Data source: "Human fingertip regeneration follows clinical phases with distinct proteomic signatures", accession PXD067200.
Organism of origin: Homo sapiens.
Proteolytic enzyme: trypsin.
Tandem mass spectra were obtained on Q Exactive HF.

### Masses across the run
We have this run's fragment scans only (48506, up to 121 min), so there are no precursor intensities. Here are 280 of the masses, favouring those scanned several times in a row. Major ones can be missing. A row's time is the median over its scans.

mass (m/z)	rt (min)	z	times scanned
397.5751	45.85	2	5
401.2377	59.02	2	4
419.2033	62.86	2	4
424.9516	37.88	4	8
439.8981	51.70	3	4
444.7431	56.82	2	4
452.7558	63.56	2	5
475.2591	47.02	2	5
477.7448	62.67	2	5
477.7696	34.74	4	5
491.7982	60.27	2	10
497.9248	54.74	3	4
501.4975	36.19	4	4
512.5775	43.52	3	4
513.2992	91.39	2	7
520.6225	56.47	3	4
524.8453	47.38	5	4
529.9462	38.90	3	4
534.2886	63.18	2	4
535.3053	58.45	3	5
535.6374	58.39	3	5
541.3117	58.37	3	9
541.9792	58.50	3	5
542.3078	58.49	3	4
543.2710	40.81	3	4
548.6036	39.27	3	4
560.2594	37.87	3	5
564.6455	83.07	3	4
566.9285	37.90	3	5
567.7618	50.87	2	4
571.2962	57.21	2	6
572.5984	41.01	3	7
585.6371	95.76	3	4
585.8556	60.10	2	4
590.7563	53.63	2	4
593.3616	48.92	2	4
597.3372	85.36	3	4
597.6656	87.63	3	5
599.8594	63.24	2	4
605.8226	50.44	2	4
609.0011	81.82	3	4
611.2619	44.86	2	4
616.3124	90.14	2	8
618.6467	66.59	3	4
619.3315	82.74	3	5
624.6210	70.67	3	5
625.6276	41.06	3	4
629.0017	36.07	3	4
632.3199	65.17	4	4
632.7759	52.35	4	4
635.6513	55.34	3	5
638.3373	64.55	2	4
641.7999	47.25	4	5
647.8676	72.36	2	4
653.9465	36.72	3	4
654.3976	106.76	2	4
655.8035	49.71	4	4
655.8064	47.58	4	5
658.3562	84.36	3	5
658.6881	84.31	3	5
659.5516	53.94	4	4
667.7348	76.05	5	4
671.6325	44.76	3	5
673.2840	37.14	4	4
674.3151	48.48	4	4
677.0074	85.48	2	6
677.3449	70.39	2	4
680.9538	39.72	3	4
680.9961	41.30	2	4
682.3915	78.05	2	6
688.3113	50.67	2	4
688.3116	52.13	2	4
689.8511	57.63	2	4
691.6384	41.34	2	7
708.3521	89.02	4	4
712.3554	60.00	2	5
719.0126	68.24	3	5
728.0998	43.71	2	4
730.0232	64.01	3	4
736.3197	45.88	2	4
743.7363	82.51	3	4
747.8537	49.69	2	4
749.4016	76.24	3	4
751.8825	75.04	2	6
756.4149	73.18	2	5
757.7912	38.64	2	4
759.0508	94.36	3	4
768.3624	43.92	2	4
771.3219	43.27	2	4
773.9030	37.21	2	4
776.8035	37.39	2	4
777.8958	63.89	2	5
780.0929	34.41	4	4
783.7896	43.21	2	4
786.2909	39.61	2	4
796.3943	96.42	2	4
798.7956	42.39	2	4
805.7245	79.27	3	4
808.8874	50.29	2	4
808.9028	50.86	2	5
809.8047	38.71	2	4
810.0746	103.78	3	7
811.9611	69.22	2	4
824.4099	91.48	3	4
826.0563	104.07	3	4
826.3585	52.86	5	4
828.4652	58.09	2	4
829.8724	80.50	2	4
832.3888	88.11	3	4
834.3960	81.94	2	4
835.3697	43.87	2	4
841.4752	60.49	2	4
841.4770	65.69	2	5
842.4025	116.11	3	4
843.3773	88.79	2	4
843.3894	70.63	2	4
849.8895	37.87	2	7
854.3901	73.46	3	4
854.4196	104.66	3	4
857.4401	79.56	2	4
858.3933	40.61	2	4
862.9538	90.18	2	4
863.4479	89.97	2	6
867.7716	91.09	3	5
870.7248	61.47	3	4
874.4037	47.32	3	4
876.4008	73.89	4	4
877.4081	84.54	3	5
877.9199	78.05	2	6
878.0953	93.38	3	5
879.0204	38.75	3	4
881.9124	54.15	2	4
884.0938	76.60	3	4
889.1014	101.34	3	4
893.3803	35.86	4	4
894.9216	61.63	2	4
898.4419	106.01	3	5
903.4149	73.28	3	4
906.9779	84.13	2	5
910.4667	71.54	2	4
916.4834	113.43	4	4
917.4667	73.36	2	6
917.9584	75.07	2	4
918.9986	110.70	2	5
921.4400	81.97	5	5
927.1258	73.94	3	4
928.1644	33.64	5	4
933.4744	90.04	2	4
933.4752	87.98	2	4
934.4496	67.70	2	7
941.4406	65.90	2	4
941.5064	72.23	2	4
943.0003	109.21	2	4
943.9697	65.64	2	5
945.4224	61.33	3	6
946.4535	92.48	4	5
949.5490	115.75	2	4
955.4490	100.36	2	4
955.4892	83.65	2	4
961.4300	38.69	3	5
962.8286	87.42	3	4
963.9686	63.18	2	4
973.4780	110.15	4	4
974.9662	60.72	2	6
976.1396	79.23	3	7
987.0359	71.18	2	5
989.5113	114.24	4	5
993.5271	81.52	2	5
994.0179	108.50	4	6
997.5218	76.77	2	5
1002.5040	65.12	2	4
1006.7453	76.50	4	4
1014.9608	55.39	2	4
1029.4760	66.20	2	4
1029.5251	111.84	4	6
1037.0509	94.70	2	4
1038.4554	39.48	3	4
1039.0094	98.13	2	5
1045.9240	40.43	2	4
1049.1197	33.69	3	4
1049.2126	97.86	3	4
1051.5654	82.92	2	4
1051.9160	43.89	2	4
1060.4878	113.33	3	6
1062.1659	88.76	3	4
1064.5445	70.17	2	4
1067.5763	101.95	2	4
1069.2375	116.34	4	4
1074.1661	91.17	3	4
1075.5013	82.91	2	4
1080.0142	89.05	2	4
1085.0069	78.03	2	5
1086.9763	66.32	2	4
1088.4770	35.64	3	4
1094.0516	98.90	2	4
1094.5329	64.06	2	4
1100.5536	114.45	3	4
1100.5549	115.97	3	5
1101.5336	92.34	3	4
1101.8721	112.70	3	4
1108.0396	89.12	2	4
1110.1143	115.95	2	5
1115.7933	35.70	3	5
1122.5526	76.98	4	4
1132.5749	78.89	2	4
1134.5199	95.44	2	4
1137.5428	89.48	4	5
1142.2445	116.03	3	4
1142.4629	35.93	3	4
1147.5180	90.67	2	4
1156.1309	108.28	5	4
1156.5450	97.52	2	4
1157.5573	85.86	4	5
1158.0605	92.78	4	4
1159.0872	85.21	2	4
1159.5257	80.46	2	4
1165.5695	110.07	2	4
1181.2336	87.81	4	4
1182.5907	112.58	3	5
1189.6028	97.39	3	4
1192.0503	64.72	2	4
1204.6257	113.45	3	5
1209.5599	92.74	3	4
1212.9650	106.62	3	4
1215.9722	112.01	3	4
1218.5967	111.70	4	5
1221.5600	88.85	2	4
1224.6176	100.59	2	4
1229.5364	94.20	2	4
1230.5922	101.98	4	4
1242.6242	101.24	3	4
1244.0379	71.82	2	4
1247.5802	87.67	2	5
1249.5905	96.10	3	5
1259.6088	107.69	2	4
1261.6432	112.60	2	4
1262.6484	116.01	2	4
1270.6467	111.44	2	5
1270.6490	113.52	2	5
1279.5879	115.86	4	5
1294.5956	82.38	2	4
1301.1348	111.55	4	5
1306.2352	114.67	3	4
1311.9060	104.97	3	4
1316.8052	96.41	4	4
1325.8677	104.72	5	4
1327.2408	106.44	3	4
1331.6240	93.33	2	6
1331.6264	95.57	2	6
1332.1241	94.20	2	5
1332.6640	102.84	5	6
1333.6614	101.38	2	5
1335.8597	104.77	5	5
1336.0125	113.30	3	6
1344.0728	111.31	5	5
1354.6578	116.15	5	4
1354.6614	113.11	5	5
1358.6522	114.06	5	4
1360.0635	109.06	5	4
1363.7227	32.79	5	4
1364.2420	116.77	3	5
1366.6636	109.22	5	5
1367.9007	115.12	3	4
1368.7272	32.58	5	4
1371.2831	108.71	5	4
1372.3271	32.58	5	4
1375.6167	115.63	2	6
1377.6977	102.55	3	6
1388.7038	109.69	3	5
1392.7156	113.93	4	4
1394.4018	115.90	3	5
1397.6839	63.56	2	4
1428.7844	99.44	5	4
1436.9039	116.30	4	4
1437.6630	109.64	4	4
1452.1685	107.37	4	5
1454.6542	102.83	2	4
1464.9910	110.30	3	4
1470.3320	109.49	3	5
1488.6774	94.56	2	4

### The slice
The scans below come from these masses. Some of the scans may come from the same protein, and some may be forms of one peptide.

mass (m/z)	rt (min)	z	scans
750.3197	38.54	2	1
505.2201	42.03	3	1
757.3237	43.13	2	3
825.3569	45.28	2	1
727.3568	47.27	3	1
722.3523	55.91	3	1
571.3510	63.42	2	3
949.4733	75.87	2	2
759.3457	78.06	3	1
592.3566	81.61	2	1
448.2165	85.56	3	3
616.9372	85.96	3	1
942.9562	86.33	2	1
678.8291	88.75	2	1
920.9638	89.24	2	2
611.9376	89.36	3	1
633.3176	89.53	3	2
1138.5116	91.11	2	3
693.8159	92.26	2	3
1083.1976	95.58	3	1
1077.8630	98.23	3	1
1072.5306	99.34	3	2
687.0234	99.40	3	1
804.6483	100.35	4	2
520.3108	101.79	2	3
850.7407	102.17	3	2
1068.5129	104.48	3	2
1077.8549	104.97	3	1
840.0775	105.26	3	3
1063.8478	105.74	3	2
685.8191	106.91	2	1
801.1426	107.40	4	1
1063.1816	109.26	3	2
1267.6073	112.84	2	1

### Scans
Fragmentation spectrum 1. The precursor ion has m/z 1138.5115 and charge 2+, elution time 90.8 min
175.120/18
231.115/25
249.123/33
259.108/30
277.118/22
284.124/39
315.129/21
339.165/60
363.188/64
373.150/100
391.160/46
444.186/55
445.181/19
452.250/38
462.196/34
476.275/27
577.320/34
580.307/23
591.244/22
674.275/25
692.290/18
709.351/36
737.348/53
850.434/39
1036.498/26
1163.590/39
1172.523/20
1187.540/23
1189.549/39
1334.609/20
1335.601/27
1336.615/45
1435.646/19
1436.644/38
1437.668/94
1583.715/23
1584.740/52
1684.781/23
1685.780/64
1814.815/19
Best candidate: EFNAETFTFH(ox)ADIC(cam)TLSEK, strong, 90%
Ion assignments: 373.150 b_3-H2O; 1437.668 y_12; 363.188 y_3; 1685.780 y_14; 444.186 b_4-H2O; 737.348 y_6; 1584.740 y_13; 391.160 b_3; 1336.615 y_11; 1189.549 y_10; 850.434 y_7; 577.320 y_5; 462.196 b_4; 249.123 a_2; 259.108 b_2-H2O; 476.275 y_4; 1036.498 y_9; 674.275 b_6-H2O; 591.244 b_5; 277.118 b_2; 315.129 int. NAE; 1172.523 y_10-NH3; 1814.815 y_15; 692.290 b_6

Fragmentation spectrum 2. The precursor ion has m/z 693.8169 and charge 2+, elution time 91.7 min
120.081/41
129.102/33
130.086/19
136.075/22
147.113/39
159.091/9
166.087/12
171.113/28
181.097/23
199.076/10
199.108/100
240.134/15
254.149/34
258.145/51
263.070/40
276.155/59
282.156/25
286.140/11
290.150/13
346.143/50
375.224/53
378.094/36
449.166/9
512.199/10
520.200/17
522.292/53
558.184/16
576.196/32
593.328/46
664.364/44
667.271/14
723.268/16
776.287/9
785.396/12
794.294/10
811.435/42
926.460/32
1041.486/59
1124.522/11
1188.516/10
Best candidate: (fo)-AVM(ox)DDFAAFVEK, strong, 90%
Ion assignments: 199.108 b_2; 276.155 y_2; 1041.486 y_9; 375.224 y_3; 522.292 y_4; 258.145 y_2-H2O; 346.143 b_3; 593.328 y_5; 664.364 y_6; 811.435 y_7; 120.081 F immonium; 263.070 int. M(ox)D; 147.113 y_1; 378.094 int. M(ox)DD; 129.102 y_1-H2O; 576.196 b_5; 926.460 y_8; 171.113 a_2; 181.097 b_2-H2O; 130.086 y_1-NH3; 723.268 b_6; 558.184 b_5-H2O; 290.150 int. FAA; 1124.522 y_10-CH4SO; 512.199 b_5-CH4SO; 794.294 b_7; 1188.516 y_10; 449.166 int. DDFA; 776.287 b_7-H2O

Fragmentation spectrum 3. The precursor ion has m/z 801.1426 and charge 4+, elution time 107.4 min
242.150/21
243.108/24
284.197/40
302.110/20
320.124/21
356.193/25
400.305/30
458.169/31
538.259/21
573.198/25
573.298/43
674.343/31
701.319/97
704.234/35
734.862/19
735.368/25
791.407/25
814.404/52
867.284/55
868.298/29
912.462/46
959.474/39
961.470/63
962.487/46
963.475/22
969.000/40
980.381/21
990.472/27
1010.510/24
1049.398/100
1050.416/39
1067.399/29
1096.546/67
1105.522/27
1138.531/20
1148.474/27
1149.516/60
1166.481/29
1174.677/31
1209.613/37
Best candidate: MPC(cam)AEDYLSVVLNQLC(cam)VLHEK(fo)TPVSDR, strong, 85%
Ion assignments: 1049.398 b_9-H2O; 1096.546 y_9; 867.284 b_7; 912.462 y_15²⁺; 573.298 y_5; 969.000 y_16²⁺; 959.474 y_8; 1209.613 y_10; 704.234 b_6; 674.343 y_6; 458.169 int. PC(cam)AE; 1166.481 b_10; 1067.399 b_9; 1148.474 b_10-H2O; 573.198 int. PC(cam)AED; 735.368 y_12²⁺+i; 356.193 int. LNQ; 791.407 y_13²⁺; 243.108 int. NQ; 242.150 int. QL; 980.381 b_8; 734.862 y_12²⁺

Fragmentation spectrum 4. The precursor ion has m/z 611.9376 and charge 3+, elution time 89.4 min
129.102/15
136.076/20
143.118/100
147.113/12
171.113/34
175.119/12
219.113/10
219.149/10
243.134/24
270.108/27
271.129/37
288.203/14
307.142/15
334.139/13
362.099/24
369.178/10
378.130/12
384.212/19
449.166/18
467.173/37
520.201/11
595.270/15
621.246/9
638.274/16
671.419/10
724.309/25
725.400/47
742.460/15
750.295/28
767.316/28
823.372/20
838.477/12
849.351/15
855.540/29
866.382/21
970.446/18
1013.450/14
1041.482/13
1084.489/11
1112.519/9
Best candidate: AVMDDFAAFVEK(carb)C(cam)C(cam)K, strong, 85%
Ion assignments: 143.118 a_2; 467.173 y_3; 171.113 b_2; 767.316 y_5; 750.295 y_5-NH3; 362.099 int. MDD; 866.382 y_6; 449.166 y_3-H2O; 638.274 y_4; 307.142 y_2; 129.102 y_1-H2O; 849.351 y_6-NH3; 1013.450 y_7; 334.139 int. DFA; 147.113 y_1; 378.130 int. DDF; 1084.489 y_8; 219.113 int. FA; 621.246 y_4-NH3

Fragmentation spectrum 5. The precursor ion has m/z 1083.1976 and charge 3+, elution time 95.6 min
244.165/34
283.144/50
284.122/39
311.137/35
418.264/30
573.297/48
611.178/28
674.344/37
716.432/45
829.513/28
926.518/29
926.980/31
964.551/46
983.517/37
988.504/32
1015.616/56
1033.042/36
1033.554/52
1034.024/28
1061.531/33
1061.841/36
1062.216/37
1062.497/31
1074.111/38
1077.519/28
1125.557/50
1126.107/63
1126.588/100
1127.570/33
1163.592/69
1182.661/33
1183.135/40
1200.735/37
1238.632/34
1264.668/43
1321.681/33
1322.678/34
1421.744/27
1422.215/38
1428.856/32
Best candidate: M(ox)PC(cam)AEDYLSVVLNQLC(cam)VLHEK(cm)TPVSDR, very weak, 30%; alternatively MP(ox)C(cam)AEDYLSVVLNQLC(cam)VLHEK(cm)TPVSDR, very weak, 5%
The doubt is over which residue is modified.
Ion assignments, assuming the first: 1126.588 y_19²⁺; 1033.554 y_17²⁺; 573.297 y_5; 1264.668 y_21²⁺; 1183.135 y_20²⁺; 1422.215 y_24²⁺; 674.344 y_6; 1322.678 y_11-NH3+i; 1321.681 y_11-NH3; 1077.519 precursor-NH3³⁺

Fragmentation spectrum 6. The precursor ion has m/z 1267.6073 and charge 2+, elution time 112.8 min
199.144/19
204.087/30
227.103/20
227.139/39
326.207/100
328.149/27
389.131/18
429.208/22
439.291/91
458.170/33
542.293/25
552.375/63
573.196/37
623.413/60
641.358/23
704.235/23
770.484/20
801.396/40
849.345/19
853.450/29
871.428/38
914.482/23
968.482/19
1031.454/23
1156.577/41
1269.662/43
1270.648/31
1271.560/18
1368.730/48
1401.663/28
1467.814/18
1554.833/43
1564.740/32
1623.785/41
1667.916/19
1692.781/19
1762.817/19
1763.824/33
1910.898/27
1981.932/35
Best candidate: MPC(cam)AEDYLSVVLNQLC(cam)VLH(ox)EK, moderate, 70%
Ion assignments: 1368.730 y_11; 1554.833 y_13; 1269.662 y_10; 1156.577 y_9; 801.396 y_6; 573.196 int. PC(cam)AED; 458.170 int. PC(cam)AE; 542.293 y_4; 914.482 y_7; 704.235 b_6; 641.358 y_5; 429.208 y_3; 1667.916 y_14; 389.131 b_3; 1467.814 y_12

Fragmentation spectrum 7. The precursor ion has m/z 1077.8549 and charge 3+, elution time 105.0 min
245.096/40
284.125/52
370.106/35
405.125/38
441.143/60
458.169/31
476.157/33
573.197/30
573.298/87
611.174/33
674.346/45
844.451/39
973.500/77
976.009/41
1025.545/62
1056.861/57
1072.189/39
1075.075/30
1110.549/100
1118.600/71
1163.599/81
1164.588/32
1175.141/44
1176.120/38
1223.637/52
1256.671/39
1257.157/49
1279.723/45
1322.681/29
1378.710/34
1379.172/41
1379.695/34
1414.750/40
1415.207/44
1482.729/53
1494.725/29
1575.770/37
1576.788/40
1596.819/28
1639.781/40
Best candidate: M(ox)PC(cam)AEDYLSVVLNQLC(cam)VLHEK(ac)TPVSDR, moderate, 75%; alternatively MP(ox)C(cam)AEDYLSVVLNQLC(cam)VLHEK(ac)TPVSDR, very weak, 10%
The doubt is over which residue is modified.
Ion assignments, assuming the first: 1110.549 y_9; 573.298 y_5; 973.500 y_8; 1118.600 y_19²⁺; 1025.545 y_17²⁺; 1482.729 y_12; 1223.637 y_10; 674.346 y_6; 1175.141 y_20²⁺; 976.009 y_16²⁺; 245.096 b_2; 1072.189 precursor-NH3³⁺; 1256.671 y_21²⁺; 844.451 y_7; 405.125 b_3; 1378.710 y_23²⁺; 476.157 b_4; 458.169 int. PC(cam)AE; 1075.075 y_18²⁺; 573.197 int. PC(cam)AED; 1322.681 y_11

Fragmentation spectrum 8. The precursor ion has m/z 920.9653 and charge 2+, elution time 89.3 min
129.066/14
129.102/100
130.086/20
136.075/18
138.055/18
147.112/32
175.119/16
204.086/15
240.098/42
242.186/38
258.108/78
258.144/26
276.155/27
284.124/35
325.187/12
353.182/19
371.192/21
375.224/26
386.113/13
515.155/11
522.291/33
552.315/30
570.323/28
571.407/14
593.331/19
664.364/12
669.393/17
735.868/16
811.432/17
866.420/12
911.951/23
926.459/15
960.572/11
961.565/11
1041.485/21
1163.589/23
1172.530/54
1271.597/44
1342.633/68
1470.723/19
Relative to scan 2, the neutral mass is about 454.30 Da heavier. The peaks in common include scan 2's y_2, y_3, y_4, y_5, y_6, y_7, y_8 and y_9.
Best candidate: EQLKAVMDDFAAFVEK, very strong, 99%
Ion assignments: 129.102 y_1-H2O; 258.108 b_2; 1342.633 y_12; 1172.530 y_10; 1271.597 y_11; 240.098 b_2-H2O; 242.186 int. LK; 522.291 y_4; 147.112 y_1; 552.315 b_5-H2O; 570.323 b_5; 276.155 y_2; 375.224 y_3; 258.144 y_2-H2O; 911.951 precursor-H2O²⁺; 1041.485 y_9; 371.192 b_3; 130.086 y_1-NH3; 1470.723 y_13; 593.331 y_5; 353.182 b_3-H2O; 811.432 y_7; 669.393 b_6; 735.868 y_13²⁺; 926.459 y_8; 664.364 y_6

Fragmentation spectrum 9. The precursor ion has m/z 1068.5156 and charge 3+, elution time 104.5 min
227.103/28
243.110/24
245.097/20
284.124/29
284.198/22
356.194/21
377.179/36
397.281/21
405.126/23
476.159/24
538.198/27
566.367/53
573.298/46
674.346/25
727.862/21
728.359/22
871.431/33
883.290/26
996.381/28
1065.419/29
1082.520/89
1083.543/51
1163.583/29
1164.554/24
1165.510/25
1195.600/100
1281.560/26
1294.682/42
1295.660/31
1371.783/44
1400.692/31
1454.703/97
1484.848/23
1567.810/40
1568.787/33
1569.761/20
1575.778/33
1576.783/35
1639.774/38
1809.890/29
Best candidate: M(ox)PC(cam)AEDYLSVVLNQLC(cam)VLHE(me)KTPVSDR, very weak, 30%; alternatively M(ox)PC(cam)AEDYLSVVLNQLC(cam)VLHEK(me)TPVSDR, very weak, 5%
The doubt is over which residue is modified.
Ion assignments, assuming the first: 573.298 y_5; 1567.810 y_13; 377.179 y_3; 1065.419 b_9-H2O; 996.381 b_8; 1281.560 b_11; 883.290 b_7; 674.346 y_6; 476.159 b_4; 405.126 b_3; 728.359 y_12²⁺+i; 727.862 y_12²⁺; 356.194 int. LNQ; 245.097 b_2

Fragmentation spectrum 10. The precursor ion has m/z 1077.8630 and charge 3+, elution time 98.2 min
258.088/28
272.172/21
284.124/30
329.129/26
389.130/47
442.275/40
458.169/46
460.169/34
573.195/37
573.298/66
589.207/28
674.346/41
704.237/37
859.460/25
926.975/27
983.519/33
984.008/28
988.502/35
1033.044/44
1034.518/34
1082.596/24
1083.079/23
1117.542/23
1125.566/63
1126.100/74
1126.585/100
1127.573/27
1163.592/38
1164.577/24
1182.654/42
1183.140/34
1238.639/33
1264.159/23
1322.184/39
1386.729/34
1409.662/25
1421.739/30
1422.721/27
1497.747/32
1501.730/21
Best candidate: MPC(cam)AEDYLSVVLNQLC(cam)VLHEK(cm)TPVSDR, very weak, 35%
Ion assignments: 1126.585 y_19²⁺; 573.298 y_5; 389.130 b_3; 458.169 int. PC(cam)AE; 674.346 y_6; 1322.184 y_22²⁺; 573.195 int. PC(cam)AED; 704.237 b_6; 1183.140 y_20²⁺; 460.169 b_4; 984.008 y_16²⁺; 589.207 b_5; 329.129 int. PC(cam)A; 1083.079 y_18²⁺

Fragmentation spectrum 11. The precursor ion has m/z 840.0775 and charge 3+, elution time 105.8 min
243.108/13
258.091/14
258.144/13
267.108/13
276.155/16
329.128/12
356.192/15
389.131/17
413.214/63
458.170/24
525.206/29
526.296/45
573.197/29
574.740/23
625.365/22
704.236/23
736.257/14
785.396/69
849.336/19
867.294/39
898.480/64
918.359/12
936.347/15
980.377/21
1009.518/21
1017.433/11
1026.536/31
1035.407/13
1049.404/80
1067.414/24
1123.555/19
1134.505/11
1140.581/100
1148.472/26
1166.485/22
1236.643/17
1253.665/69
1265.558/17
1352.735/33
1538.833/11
Relative to scan 3, this peptide measures about 683.33 Da lighter. Recurring here: scan 3's b_6, b_7, b_8, b_9 and b_10. Moved by the same mass: scan 3's y_9 to 413.214 (y_3 here).
Best candidate: MPC(cam)AEDYLSVVLNQLC(cam)VLHEK, strong, 95%
Ion assignments: 1140.581 y_9; 1049.404 b_9-H2O; 1253.665 y_10; 785.396 y_6; 898.480 y_7; 413.214 y_3; 526.296 y_4; 867.294 b_7; 1352.735 y_11; 1026.536 y_8; 573.197 int. PC(cam)AED; 1148.472 b_10-H2O; 1067.414 b_9; 458.170 int. PC(cam)AE; 704.236 b_6; 625.365 y_5; 1166.485 b_10; 980.377 b_8; 1009.518 y_8-NH3; 1123.555 y_9-NH3; 389.131 b_3; 1265.558 b_11; 1236.643 y_10-NH3; 276.155 y_2; 356.192 int. LNQ; 736.257 int. PC(cam)AEDY; 258.091 int. PC(cam); 243.108 int. NQ; 258.144 y_2-H2O; 267.108 int. HE; 329.128 int. PC(cam)A; 1538.833 y_13

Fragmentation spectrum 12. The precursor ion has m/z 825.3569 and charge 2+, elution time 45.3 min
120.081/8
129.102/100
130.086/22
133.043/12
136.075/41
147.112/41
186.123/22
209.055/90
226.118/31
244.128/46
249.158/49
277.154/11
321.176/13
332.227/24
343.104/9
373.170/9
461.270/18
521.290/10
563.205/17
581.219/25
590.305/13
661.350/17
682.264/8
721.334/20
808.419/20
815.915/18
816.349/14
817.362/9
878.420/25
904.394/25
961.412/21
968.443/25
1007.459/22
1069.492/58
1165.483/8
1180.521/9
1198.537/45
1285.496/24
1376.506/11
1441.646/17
Best candidate: ADDKETC(cam)FAEEGKK with a sodium ion in place of a proton (+21.982 Da); the site is not settled, strong, 90%
Ion assignments: 129.102 y_1-H2O; 209.055 b_2; 1069.492 y_9; 244.128 int. DK; 1198.537 y_10; 147.112 y_1; 581.219 b_5; 968.443 y_8; 332.227 y_3; 130.086 y_1-NH3; 186.123 int. GK; 721.334 y_12²⁺; 808.419 y_7; 461.270 y_4; 563.205 b_5-H2O; 1441.646 y_12; 661.350 y_6; 816.349 precursor-H2O²⁺; 590.305 y_5; 133.043 C(cam) immonium; 1180.521 y_10-H2O; 373.170 int. DKE; 682.264 b_6; 120.081 F immonium

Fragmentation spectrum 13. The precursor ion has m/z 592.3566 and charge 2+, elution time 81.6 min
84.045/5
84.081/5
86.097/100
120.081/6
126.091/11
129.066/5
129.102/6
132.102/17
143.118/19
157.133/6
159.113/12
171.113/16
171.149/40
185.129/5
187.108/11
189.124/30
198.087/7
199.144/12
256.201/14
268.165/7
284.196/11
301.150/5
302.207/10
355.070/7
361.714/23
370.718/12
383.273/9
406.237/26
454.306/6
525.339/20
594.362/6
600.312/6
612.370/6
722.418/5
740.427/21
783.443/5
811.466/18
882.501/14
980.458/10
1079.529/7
Best candidate: (ac)-KLVAASQAALGL, moderate, 80%
Ion assignments: 86.097 L/I immonium; 189.124 y_2; 406.237 b_8²⁺; 361.714 b_7-H2O²⁺; 740.427 b_7; 525.339 b_5; 143.118 a_1; 811.466 b_8; 132.102 y_1; 171.113 b_1; 256.201 a_2; 882.501 b_9; 370.718 b_7²⁺; 284.196 b_2; 302.207 y_3; 454.306 b_4; 594.362 b_6-H2O; 612.370 b_6; 157.133 int. AL-CO; 84.081 K-NH3 immonium; 722.418 b_7-H2O; 84.045 Q-NH3 immonium; 185.129 int. AL; 783.443 y_9-H2O

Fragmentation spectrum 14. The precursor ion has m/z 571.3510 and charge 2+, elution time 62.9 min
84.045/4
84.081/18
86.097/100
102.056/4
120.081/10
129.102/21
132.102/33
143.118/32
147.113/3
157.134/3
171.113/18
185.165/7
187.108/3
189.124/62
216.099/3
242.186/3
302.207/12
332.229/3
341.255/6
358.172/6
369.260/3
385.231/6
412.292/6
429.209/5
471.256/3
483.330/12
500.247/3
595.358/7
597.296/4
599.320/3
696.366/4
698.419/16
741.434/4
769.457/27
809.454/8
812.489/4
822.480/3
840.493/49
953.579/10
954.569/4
Best candidate: KLVAASQAALGL, very strong, 99%
Ion assignments: 86.097 L/I immonium; 189.124 y_2; 840.493 b_9; 132.102 y_1; 769.457 b_8; 84.081 K-NH3 immonium; 171.113 y_2-H2O; 698.419 b_7; 302.207 y_3; 483.330 b_5; 953.579 b_10; 412.292 b_4; 385.231 b_8²⁺; 341.255 b_3; 358.172 int. AASQ; 84.045 Q-NH3 immonium; 822.480 b_9-H2O; 242.186 b_2; 216.099 int. SQ

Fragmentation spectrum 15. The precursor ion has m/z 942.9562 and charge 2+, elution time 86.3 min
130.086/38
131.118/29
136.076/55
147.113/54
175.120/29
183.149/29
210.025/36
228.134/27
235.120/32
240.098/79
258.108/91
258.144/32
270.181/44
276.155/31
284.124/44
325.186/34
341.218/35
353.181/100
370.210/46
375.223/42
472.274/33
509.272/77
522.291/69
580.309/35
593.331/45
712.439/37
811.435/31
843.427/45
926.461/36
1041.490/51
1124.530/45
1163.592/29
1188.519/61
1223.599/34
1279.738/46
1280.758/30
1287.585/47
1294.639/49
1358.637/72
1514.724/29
Compared with scan 2, the neutral mass is about 498.28 Da heavier. Shared peaks include scan 2's y_2, y_3, y_4, y_5, y_7, y_8, y_9 and y_10.
Best candidate: EQLK(fo)AVM(ox)DDFAAFVEK, strong, 90%
Ion assignments: 353.181 b_3-H2O; 258.108 b_2; 240.098 b_2-H2O; 509.272 b_4-H2O; 1358.637 y_12; 522.291 y_4; 1188.519 y_10; 147.113 y_1; 1041.490 y_9; 1287.585 y_11; 1124.530 y_10-CH4SO; 593.331 y_5; 270.181 int. LK(fo); 375.223 y_3; 130.086 y_1-NH3; 926.461 y_8; 341.218 int. LK(fo)A; 580.309 b_5-H2O; 1223.599 y_11-CH4SO; 258.144 y_2-H2O; 811.435 y_7; 276.155 y_2; 1514.724 y_13; 228.134 int. K(fo)A

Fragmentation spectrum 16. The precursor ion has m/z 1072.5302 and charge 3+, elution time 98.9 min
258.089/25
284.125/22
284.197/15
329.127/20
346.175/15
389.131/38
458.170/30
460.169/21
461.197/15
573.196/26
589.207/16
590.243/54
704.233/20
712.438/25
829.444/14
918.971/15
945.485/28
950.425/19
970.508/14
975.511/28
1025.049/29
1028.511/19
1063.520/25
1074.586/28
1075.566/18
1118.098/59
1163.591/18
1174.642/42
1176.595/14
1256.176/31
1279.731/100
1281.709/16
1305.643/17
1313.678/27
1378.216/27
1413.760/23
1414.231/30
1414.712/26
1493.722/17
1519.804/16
Best candidate: unassigned

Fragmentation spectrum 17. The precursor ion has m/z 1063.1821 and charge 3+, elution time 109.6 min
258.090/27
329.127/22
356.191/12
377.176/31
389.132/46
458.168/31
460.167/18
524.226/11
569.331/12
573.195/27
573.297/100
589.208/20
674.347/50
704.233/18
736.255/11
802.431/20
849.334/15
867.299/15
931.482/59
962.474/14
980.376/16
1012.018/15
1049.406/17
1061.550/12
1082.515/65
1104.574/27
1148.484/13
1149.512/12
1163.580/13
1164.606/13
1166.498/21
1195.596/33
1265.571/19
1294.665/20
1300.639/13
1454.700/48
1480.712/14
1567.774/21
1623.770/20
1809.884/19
Best candidate: MPC(cam)AEDYLSVVLNQLC(pam)VLHEKTPVSDR, very weak, 35%
Ion assignments: 573.297 y_5; 931.482 y_8; 674.347 y_6; 389.132 b_3; 458.168 int. PC(cam)AE; 377.176 y_3; 1104.574 y_19²⁺; 258.090 int. PC(cam); 573.195 int. PC(cam)AED; 329.127 int. PC(cam)A; 1166.498 b_10; 802.431 y_7; 589.208 b_5; 1265.571 b_11; 460.167 b_4; 704.233 b_6; 1049.406 b_9-H2O; 980.376 b_8; 867.299 b_7; 1148.484 b_10-H2O; 1164.606 y_10-NH3; 356.191 int. LNQ; 736.255 int. PC(cam)AEDY

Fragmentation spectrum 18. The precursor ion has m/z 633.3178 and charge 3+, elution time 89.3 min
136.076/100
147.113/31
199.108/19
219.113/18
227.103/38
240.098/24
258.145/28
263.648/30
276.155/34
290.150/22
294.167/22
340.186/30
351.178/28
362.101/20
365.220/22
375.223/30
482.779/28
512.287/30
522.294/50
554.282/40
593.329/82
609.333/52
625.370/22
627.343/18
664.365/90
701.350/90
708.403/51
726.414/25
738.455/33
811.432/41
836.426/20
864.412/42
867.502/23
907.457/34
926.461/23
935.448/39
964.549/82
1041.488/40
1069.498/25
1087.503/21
Against scan 8, this peptide measures about 57.02 Da heavier. Recurring here: that scan's y_2, y_3, y_4, y_5, y_6, y_7, y_8 and y_9. Shifted by that mass: scan 8's b_5 to 627.343, b_6 to 726.414.
Best candidate: EQLK(cam)AVMDDFAAFVEK, moderate, 70%
Ion assignments: 664.365 y_6; 593.329 y_5; 609.333 b_5-H2O; 708.403 b_6-H2O; 522.294 y_4; 811.432 y_7; 1041.488 y_9; 276.155 y_2; 147.113 y_1; 375.223 y_3; 258.145 y_2-H2O; 726.414 b_6; 1069.498 b_9-H2O; 240.098 b_2-H2O; 926.461 y_8; 290.150 int. FAA; 1087.503 b_9; 362.101 int. MDD; 219.113 int. FA; 627.343 b_5

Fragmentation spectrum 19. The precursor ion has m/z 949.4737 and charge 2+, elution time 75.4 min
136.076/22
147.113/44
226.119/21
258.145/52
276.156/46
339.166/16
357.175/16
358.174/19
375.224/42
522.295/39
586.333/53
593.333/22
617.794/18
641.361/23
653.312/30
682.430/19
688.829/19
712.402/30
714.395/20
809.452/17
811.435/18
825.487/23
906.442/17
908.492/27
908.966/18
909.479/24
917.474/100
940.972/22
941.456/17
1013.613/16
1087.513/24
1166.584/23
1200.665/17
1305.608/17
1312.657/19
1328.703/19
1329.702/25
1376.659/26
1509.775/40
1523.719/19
Best candidate: EQLKAVM(cam)DDFAAFVEK, very weak, 25%; alternatively EQLK(cam)AVMDDFAAFVEK, very weak, 5%
The doubt is over which residue is modified.
Ion assignments, assuming the first: 258.145 y_2-H2O; 276.156 y_2; 147.113 y_1; 375.224 y_3; 522.295 y_4; 653.312 b_11²⁺; 1376.659 b_12; 1087.513 b_9; 593.333 y_5; 688.829 b_12²⁺; 1523.719 b_13; 617.794 b_10²⁺; 811.435 y_7; 1305.608 b_11

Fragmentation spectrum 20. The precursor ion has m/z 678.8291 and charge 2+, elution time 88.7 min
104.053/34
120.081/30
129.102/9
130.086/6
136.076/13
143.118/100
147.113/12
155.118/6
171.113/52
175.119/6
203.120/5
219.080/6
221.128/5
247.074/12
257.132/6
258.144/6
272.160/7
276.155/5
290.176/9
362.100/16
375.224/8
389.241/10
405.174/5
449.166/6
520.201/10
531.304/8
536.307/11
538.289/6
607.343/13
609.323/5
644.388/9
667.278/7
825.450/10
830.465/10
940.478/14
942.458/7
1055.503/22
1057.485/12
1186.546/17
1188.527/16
Best candidate: unidentified

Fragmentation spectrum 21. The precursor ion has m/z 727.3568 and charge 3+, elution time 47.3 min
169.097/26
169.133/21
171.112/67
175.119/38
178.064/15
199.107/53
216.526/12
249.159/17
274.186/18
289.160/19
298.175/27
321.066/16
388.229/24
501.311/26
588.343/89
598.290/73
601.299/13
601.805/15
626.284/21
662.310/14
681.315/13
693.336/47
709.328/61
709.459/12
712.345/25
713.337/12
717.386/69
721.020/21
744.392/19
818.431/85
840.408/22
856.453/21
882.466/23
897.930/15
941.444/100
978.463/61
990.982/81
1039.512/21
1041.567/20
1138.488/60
Best candidate: TPVSDRVTK(cm)C(cam)C(cam)TESLVNR, moderate, 75%
Ion assignments: 588.343 y_5; 818.431 y_7; 717.386 y_6; 171.112 a_2; 978.463 y_8; 1138.488 y_9; 199.107 b_2; 175.119 y_1; 298.175 b_3; 501.311 y_4; 388.229 y_3; 856.453 b_8; 289.160 y_2; 321.066 int. C(cam)C(cam)

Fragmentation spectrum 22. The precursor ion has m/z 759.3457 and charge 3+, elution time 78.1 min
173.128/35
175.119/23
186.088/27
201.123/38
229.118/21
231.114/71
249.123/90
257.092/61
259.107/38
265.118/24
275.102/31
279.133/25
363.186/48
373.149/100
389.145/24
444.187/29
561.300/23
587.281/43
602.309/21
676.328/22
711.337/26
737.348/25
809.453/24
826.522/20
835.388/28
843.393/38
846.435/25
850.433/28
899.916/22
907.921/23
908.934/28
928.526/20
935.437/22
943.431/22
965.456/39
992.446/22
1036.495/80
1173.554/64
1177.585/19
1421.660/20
Best candidate: no peptide assigned

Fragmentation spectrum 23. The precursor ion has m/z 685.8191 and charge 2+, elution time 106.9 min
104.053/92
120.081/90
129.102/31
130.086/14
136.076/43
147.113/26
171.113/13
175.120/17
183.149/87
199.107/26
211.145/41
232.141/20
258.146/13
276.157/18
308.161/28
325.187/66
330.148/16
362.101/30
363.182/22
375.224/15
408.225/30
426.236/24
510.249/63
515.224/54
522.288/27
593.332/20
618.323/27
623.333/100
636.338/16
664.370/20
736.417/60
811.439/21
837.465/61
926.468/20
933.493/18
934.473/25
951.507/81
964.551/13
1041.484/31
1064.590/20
Against scan 2, the neutral mass is about 16.00 Da lighter. Shared peaks include that scan's y_2, y_3, y_4, y_5, y_6, y_7, y_8 and y_9. Moved by the same mass: that scan's b_3 to 330.148.
Best candidate: (fo)-AVMDDFAAFVEK, strong, 85%
Ion assignments: 104.053 M immonium; 120.081 F immonium; 129.102 y_1-H2O; 1041.484 y_9; 362.101 int. MDD; 522.288 y_4; 147.113 y_1; 199.107 b_2; 811.439 y_7; 593.332 y_5; 926.468 y_8; 664.370 y_6; 276.157 y_2; 330.148 b_3; 375.224 y_3; 130.086 y_1-NH3; 171.113 a_2; 258.146 y_2-H2O

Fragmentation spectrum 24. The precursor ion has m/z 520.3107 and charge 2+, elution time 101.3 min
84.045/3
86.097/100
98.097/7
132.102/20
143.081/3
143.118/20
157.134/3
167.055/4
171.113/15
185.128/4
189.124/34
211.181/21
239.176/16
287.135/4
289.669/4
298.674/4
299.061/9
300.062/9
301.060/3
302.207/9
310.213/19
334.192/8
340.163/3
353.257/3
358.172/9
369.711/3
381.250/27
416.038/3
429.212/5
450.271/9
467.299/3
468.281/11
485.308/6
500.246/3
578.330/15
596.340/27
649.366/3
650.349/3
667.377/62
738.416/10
Relative to scan 14, the neutral mass is about 102.08 Da lighter. Shared peaks include scan 14's y_1, y_2 and y_3. Shifted by that mass: scan 14's b_3 to 239.176 (b_2 here), b_4 to 310.213 (b_3 here), b_5 to 381.250 (b_4 here), b_7 to 596.340 (b_6 here), b_8 to 667.377 (b_7 here).
Best candidate: (+26)-LVAASQAALGL, strong, 90%
Ion assignments: 86.097 L/I immonium; 667.377 b_7; 189.124 y_2; 381.250 b_4; 596.340 b_6; 211.181 a_2; 132.102 y_1; 310.213 b_3; 239.176 b_2; 578.330 b_6-H2O; 171.113 y_2-H2O; 468.281 b_5; 738.416 b_8; 358.172 int. AASQ; 302.207 y_3; 450.271 b_5-H2O; 185.128 int. AL; 287.135 int. ASQ; 157.134 int. AL-CO; 84.045 Q-NH3 immonium; 649.366 b_7-H2O; 650.349 b_7-NH3; 143.081 int. AA; 353.257 a_4

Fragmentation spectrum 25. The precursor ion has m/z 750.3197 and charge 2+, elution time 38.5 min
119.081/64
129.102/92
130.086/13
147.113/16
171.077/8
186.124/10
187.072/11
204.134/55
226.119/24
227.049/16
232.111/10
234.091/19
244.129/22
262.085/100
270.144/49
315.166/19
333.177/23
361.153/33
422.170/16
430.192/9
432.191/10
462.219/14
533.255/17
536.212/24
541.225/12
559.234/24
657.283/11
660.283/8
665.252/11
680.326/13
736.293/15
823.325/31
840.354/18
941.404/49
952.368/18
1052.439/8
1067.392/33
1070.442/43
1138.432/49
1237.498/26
Best candidate: ADDKETC(cam)FAEEGK, very strong, 99%
Ion assignments: 129.102 y_1-H2O; 204.134 y_2; 941.404 y_8; 1070.442 y_9; 823.325 y_7-NH3; 559.234 b_5; 333.177 y_3; 315.166 y_3-H2O; 840.354 y_7; 533.255 y_5; 147.113 y_1; 462.219 y_4; 130.086 y_1-NH3; 680.326 y_6; 541.225 b_5-H2O; 657.283 y_11²⁺; 187.072 b_2; 186.124 y_2-H2O; 430.192 b_4; 660.283 b_6; 1052.439 y_9-H2O
Probably mixed in: TC(cam)VADESAENC(cam)DK [z=2] - 262.085 b_2; 361.153 b_3; 422.170 y_3; 432.191 b_4; 536.212 y_4; 665.252 y_5; 736.293 y_6; 952.368 y_8; 1067.392 y_9; 1138.432 y_10; 1237.498 y_11

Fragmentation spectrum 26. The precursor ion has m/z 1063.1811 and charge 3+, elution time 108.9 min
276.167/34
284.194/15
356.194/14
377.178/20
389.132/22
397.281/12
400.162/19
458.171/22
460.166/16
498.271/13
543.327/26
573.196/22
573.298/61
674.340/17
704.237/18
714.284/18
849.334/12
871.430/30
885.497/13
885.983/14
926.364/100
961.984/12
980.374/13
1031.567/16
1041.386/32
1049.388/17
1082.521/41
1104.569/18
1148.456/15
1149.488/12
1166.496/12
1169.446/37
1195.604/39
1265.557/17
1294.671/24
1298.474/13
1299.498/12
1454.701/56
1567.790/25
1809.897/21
Best candidate: MPC(cam)AEDYLSVVLNQLC(pam)VLHEKTPVSDR, very weak, 35%
Ion assignments: 573.298 y_5; 458.171 int. PC(cam)AE; 389.132 b_3; 573.196 int. PC(cam)AED; 1809.897 y_15; 377.178 y_3; 704.237 b_6; 1049.388 b_9-H2O; 1265.557 b_11; 674.340 y_6; 460.166 b_4; 1148.456 b_10-H2O; 356.194 int. LNQ; 980.374 b_8; 1166.496 b_10

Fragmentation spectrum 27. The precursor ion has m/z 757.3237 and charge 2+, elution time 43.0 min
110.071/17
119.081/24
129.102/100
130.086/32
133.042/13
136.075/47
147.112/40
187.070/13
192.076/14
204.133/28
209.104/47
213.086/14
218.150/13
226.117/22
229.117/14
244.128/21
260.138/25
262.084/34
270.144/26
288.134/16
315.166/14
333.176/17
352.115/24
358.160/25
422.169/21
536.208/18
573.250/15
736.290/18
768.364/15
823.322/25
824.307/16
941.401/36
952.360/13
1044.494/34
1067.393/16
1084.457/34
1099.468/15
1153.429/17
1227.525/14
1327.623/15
Relative to scan 25, this peptide measures about 14.01 Da heavier. The peaks in common include that scan's b_2, y_1, y_2, y_3 and y_8. Moved by the same mass: scan 25's b_5 to 573.250, y_9 to 1084.457.
Best candidate: ADDKE(me)TC(cam)FAEEGK, strong, 90%
Ion assignments: 129.102 y_1-H2O; 147.112 y_1; 941.401 y_8; 1084.457 y_9; 130.086 y_1-NH3; 204.133 y_2; 823.322 y_7-NH3; 333.176 y_3; 573.250 b_5; 315.166 y_3-H2O; 187.070 b_2; 133.042 C(cam) immonium

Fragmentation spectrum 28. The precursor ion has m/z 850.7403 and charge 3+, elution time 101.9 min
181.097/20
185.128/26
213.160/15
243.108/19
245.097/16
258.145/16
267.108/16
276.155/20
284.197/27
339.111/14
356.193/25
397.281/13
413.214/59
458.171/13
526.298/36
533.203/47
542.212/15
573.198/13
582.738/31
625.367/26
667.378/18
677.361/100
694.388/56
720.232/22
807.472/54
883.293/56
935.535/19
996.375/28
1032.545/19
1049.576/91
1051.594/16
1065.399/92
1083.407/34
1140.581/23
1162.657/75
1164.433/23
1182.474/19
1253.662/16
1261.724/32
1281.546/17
Best candidate: unknown

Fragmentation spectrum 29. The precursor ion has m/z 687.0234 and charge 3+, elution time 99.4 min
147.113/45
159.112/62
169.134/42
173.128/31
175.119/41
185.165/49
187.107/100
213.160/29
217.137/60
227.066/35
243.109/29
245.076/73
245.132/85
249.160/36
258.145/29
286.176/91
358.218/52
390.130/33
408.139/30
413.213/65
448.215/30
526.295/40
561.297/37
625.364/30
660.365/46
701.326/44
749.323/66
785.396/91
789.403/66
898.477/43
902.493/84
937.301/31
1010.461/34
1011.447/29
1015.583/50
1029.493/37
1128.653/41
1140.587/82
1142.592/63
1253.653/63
Relative to scan 11, the neutral mass is about 459.16 Da lighter. Shared peaks include that scan's y_3, y_4, y_5, y_6, y_7, y_9 and y_10. Shifted by that mass: that scan's b_6 to 245.076 (b_2 here), b_7 to 408.139 (b_3 here).
Best candidate: EDYLSVVLNQLC(cam)VLHEK, very strong, 99%
Ion assignments: 286.176 int. SVV; 785.396 y_6; 1140.587 y_9; 245.076 b_2; 413.213 y_3; 1253.653 y_10; 147.113 y_1; 898.477 y_7; 526.295 y_4; 227.066 b_2-H2O; 390.130 b_3-H2O; 408.139 b_3; 625.364 y_5; 258.145 y_2-H2O

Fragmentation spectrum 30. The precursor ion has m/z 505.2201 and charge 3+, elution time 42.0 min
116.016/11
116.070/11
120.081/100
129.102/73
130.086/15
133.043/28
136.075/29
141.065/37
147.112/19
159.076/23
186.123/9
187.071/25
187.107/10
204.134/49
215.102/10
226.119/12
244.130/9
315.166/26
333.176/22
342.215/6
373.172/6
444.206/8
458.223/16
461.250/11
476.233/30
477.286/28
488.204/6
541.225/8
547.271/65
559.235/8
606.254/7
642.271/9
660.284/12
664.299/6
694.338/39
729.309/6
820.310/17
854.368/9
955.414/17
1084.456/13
The same neutral mass as scan 27, in a different charge state. A modification may sit on another residue here, which would move the fragments between the two sites. Shared peaks include that scan's b_2, y_1, y_2, y_3 and y_9.
Best candidate: ADDKETC(cam)FAE(me)EGK, strong, 90%
Ion assignments: 120.081 F immonium; 129.102 y_1-H2O; 547.271 y_5; 204.134 y_2; 694.338 y_6; 476.233 y_4; 133.043 C(cam) immonium; 315.166 y_3-H2O; 187.071 b_2; 159.076 a_2; 333.176 y_3; 147.112 y_1; 820.310 b_7; 955.414 y_8; 458.223 y_4-H2O; 130.086 y_1-NH3; 1084.456 y_9; 660.284 b_6; 187.107 y_2-NH3; 215.102 int. AE(me); 854.368 y_7; 244.130 int. DK; 642.271 b_6-H2O; 186.123 y_2-H2O; 541.225 b_5-H2O; 559.235 b_5; 373.172 int. DKE; 664.299 y_11²⁺

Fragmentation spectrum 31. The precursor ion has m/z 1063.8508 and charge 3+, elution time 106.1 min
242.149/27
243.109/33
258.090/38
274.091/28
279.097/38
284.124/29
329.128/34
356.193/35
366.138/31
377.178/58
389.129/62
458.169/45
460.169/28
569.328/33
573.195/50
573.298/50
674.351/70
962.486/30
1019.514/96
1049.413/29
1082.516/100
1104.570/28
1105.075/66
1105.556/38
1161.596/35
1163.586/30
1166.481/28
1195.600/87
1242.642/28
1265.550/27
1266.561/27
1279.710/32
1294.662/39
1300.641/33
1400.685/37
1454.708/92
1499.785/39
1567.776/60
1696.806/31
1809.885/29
Best candidate: MPC(cam)AEDYLSVVLNQLC(cam)VLH(ox)EKTPVSDR, very weak, 35%
Ion assignments: 674.351 y_6; 389.129 b_3; 377.178 y_3; 573.195 int. PC(cam)AED; 573.298 y_5; 458.169 int. PC(cam)AE; 356.193 int. LNQ; 329.128 int. PC(cam)A; 1049.413 b_9-H2O; 1166.481 b_10; 460.169 b_4; 1266.561 b_11+i; 1265.550 b_11

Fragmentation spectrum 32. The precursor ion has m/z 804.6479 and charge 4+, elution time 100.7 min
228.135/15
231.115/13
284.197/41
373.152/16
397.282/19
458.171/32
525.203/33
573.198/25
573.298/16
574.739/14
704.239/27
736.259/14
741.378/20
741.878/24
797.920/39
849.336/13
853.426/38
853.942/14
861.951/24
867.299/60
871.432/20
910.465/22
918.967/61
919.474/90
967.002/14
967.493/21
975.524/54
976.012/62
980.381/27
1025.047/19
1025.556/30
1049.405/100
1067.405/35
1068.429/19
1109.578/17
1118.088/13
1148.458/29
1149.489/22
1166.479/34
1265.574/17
Best candidate: MPC(cam)AEDYLSVVLNQLC(cam)VLHEK(ac)TPVSDR, very weak, 30%
Ion assignments: 1049.405 b_9-H2O; 919.474 y_15²⁺; 976.012 y_16²⁺; 867.299 b_7; 853.426 y_14-H2O²⁺; 1067.405 b_9; 1166.479 b_10; 458.171 int. PC(cam)AE; 1025.556 y_17²⁺; 1148.458 b_10-H2O; 980.381 b_8; 704.239 b_6; 573.198 int. PC(cam)AED; 741.878 y_12²⁺; 910.465 y_15-H2O²⁺; 967.493 y_16-NH3²⁺; 1265.574 b_11; 1109.578 y_19-H2O²⁺; 573.298 y_5; 228.135 int. LN; 853.942 y_14-NH3²⁺; 736.259 int. PC(cam)AEDY; 967.002 y_16-H2O²⁺

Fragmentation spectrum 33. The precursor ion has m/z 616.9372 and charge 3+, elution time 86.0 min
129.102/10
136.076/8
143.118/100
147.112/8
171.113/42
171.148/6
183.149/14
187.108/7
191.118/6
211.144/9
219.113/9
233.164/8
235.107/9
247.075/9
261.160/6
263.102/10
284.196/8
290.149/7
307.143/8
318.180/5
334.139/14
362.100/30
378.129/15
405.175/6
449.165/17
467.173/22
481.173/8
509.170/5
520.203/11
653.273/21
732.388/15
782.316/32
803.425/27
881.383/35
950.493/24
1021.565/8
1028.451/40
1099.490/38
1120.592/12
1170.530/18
Relative to scan 4, this peptide measures about 15.00 Da heavier. Recurring here: that scan's b_2, y_1, y_2 and y_3. Moved by the same mass: that scan's y_4 to 653.273, y_5 to 782.316, y_6 to 881.383, y_7 to 1028.451, y_8 to 1099.490.
Best candidate: AVMDDFAAFVEK(cm)C(cam)C(cam)K, moderate, 75%
Ion assignments: 143.118 a_2; 171.113 b_2; 1028.451 y_7; 1099.490 y_8; 881.383 y_6; 782.316 y_5; 362.100 int. MDD; 467.173 y_3; 653.273 y_4; 1170.530 y_9; 449.165 y_3-H2O; 378.129 int. DDF; 334.139 int. DFA; 263.102 int. DF; 129.102 y_1-H2O; 247.075 int. MD; 235.107 int. DF-CO; 219.113 int. FA; 307.143 y_2; 147.112 y_1; 290.149 int. FAA; 191.118 int. FA-CO; 405.175 int. DFAA; 509.170 int. MDDF; 318.180 int. AFV

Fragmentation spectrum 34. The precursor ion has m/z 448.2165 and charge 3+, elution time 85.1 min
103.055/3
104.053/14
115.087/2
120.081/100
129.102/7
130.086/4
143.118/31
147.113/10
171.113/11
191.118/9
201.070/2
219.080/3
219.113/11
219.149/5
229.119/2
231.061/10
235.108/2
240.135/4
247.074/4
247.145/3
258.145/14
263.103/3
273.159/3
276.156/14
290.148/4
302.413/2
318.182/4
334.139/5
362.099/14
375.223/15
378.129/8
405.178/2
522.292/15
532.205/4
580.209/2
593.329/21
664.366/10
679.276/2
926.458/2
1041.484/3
Against scan 23, this peptide measures about 28.00 Da lighter. Recurring here: that scan's y_1, y_2, y_3, y_4, y_5, y_6, y_8 and y_9. Shifted by that mass: scan 23's b_2 to 171.113.
Best candidate: AVMDDFAAFVEK, very strong, 99%
Ion assignments: 120.081 F immonium; 143.118 a_2; 593.329 y_5; 375.223 y_3; 522.292 y_4; 104.053 M immonium; 258.145 y_2-H2O; 362.099 int. MDD; 276.156 y_2; 219.113 int. FA; 171.113 b_2; 231.061 int. DD; 147.113 y_1; 664.366 y_6; 191.118 int. FA-CO; 378.129 int. DDF; 129.102 y_1-H2O; 219.149 int. FV-CO; 334.139 int. DFA; 290.148 int. FAA; 532.205 b_5; 130.086 y_1-NH3; 247.074 int. MD; 318.182 int. AFV; 263.103 int. DF; 247.145 int. FV; 219.080 int. MD-CO; 1041.484 y_9; 235.108 int. DF-CO; 405.178 int. DFAA; 679.276 b_6; 229.119 int. VE; 926.458 y_8

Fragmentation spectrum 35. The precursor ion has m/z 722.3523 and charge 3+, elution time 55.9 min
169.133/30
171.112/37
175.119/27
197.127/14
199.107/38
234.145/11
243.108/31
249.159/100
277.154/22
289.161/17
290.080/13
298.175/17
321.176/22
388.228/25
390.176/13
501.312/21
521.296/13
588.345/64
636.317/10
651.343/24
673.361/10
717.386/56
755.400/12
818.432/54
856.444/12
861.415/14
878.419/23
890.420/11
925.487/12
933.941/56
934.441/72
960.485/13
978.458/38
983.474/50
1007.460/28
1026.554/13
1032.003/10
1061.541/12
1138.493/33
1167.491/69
Best candidate: TPVSDRVTK(carb)C(cam)C(cam)TESLVNR, strong, 90%
Ion assignments: 934.441 y_15²⁺; 588.345 y_5; 717.386 y_6; 818.432 y_7; 199.107 b_2; 978.458 y_8; 171.112 a_2; 1138.493 y_9; 169.133 int. PV-CO; 175.119 y_1; 388.228 y_3; 501.312 y_4; 289.161 y_2; 298.175 b_3; 197.127 int. PV; 856.444 b_8; 755.400 b_7

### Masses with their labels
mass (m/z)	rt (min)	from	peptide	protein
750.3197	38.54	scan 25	ADDKETC(cam)FAEEGK	ALB
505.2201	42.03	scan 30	ADDKETC(cam)FAE(me)EGK	ALB
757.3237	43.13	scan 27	ADDKE(me)TC(cam)FAEEGK	ALB
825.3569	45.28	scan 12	ADDKETC(cam)FAEEGKK + a sodium ion in place of a proton (+21.982 Da) (site open)	ALB
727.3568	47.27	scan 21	TPVSDRVTK(cm)C(cam)C(cam)TESLVNR (uncertain)	ALB, if the peptide is right
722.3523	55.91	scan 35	TPVSDRVTK(carb)C(cam)C(cam)TESLVNR	ALB
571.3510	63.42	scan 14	KLVAASQAALGL	ALB
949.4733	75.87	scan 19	EQLKAVM(cam)DDFAAFVEK (only a guess)	ALB, if the peptide is right
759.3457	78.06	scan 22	unlabelled	-
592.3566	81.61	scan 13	(ac)-KLVAASQAALGL (uncertain)	ALB, if the peptide is right
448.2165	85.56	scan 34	AVMDDFAAFVEK	ALB
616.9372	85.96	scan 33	AVMDDFAAFVEK(cm)C(cam)C(cam)K (uncertain)	ALB, if the peptide is right
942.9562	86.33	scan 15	EQLK(fo)AVM(ox)DDFAAFVEK	ALB
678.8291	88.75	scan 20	unlabelled	-
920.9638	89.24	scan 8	EQLKAVMDDFAAFVEK	ALB
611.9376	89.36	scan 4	AVMDDFAAFVEK(carb)C(cam)C(cam)K	ALB
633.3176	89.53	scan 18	EQLK(cam)AVMDDFAAFVEK (uncertain)	ALB, if the peptide is right
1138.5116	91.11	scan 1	EFNAETFTFH(ox)ADIC(cam)TLSEK	ALB
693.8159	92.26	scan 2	(fo)-AVM(ox)DDFAAFVEK	ALB
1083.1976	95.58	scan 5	M(ox)PC(cam)AEDYLSVVLNQLC(cam)VLHEK(cm)TPVSDR (only a guess)	ALB, if the peptide is right
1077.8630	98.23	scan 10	MPC(cam)AEDYLSVVLNQLC(cam)VLHEK(cm)TPVSDR (only a guess)	ALB, if the peptide is right
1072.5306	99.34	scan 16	unlabelled	-
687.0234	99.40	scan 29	EDYLSVVLNQLC(cam)VLHEK	ALB
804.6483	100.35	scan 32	MPC(cam)AEDYLSVVLNQLC(cam)VLHEK(ac)TPVSDR (only a guess)	ALB, if the peptide is right
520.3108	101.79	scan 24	(+26)-LVAASQAALGL	ALB
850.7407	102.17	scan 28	unlabelled	-
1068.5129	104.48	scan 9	M(ox)PC(cam)AEDYLSVVLNQLC(cam)VLHE(me)KTPVSDR (only a guess)	ALB, if the peptide is right
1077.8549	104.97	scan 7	M(ox)PC(cam)AEDYLSVVLNQLC(cam)VLHEK(ac)TPVSDR (site uncertain)	ALB
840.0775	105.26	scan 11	MPC(cam)AEDYLSVVLNQLC(cam)VLHEK	ALB
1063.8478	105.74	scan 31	MPC(cam)AEDYLSVVLNQLC(cam)VLH(ox)EKTPVSDR (only a guess)	ALB, if the peptide is right
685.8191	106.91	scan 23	(fo)-AVMDDFAAFVEK	ALB
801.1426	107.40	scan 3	MPC(cam)AEDYLSVVLNQLC(cam)VLHEK(fo)TPVSDR	ALB
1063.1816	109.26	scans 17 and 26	MPC(cam)AEDYLSVVLNQLC(pam)VLHEKTPVSDR (only a guess)	ALB, if the peptide is right
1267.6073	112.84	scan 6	MPC(cam)AEDYLSVVLNQLC(cam)VLH(ox)EK (uncertain)	ALB, if the peptide is right

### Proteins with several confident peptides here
- Scans 1, 2, 3, 4, 7, 8, 11, 12, 14, 15, 23, 24, 25, 27, 29, 30, 34 and 35: 12 peptides of Albumin (ALB, P02768). These scans cover residues 470-508, 525-543 and 566-609 of its 609 residues. Scans 5, 6, 9, 10, 13, 17, 18, 19, 21, 26, 31, 32 and 33 may belong here too.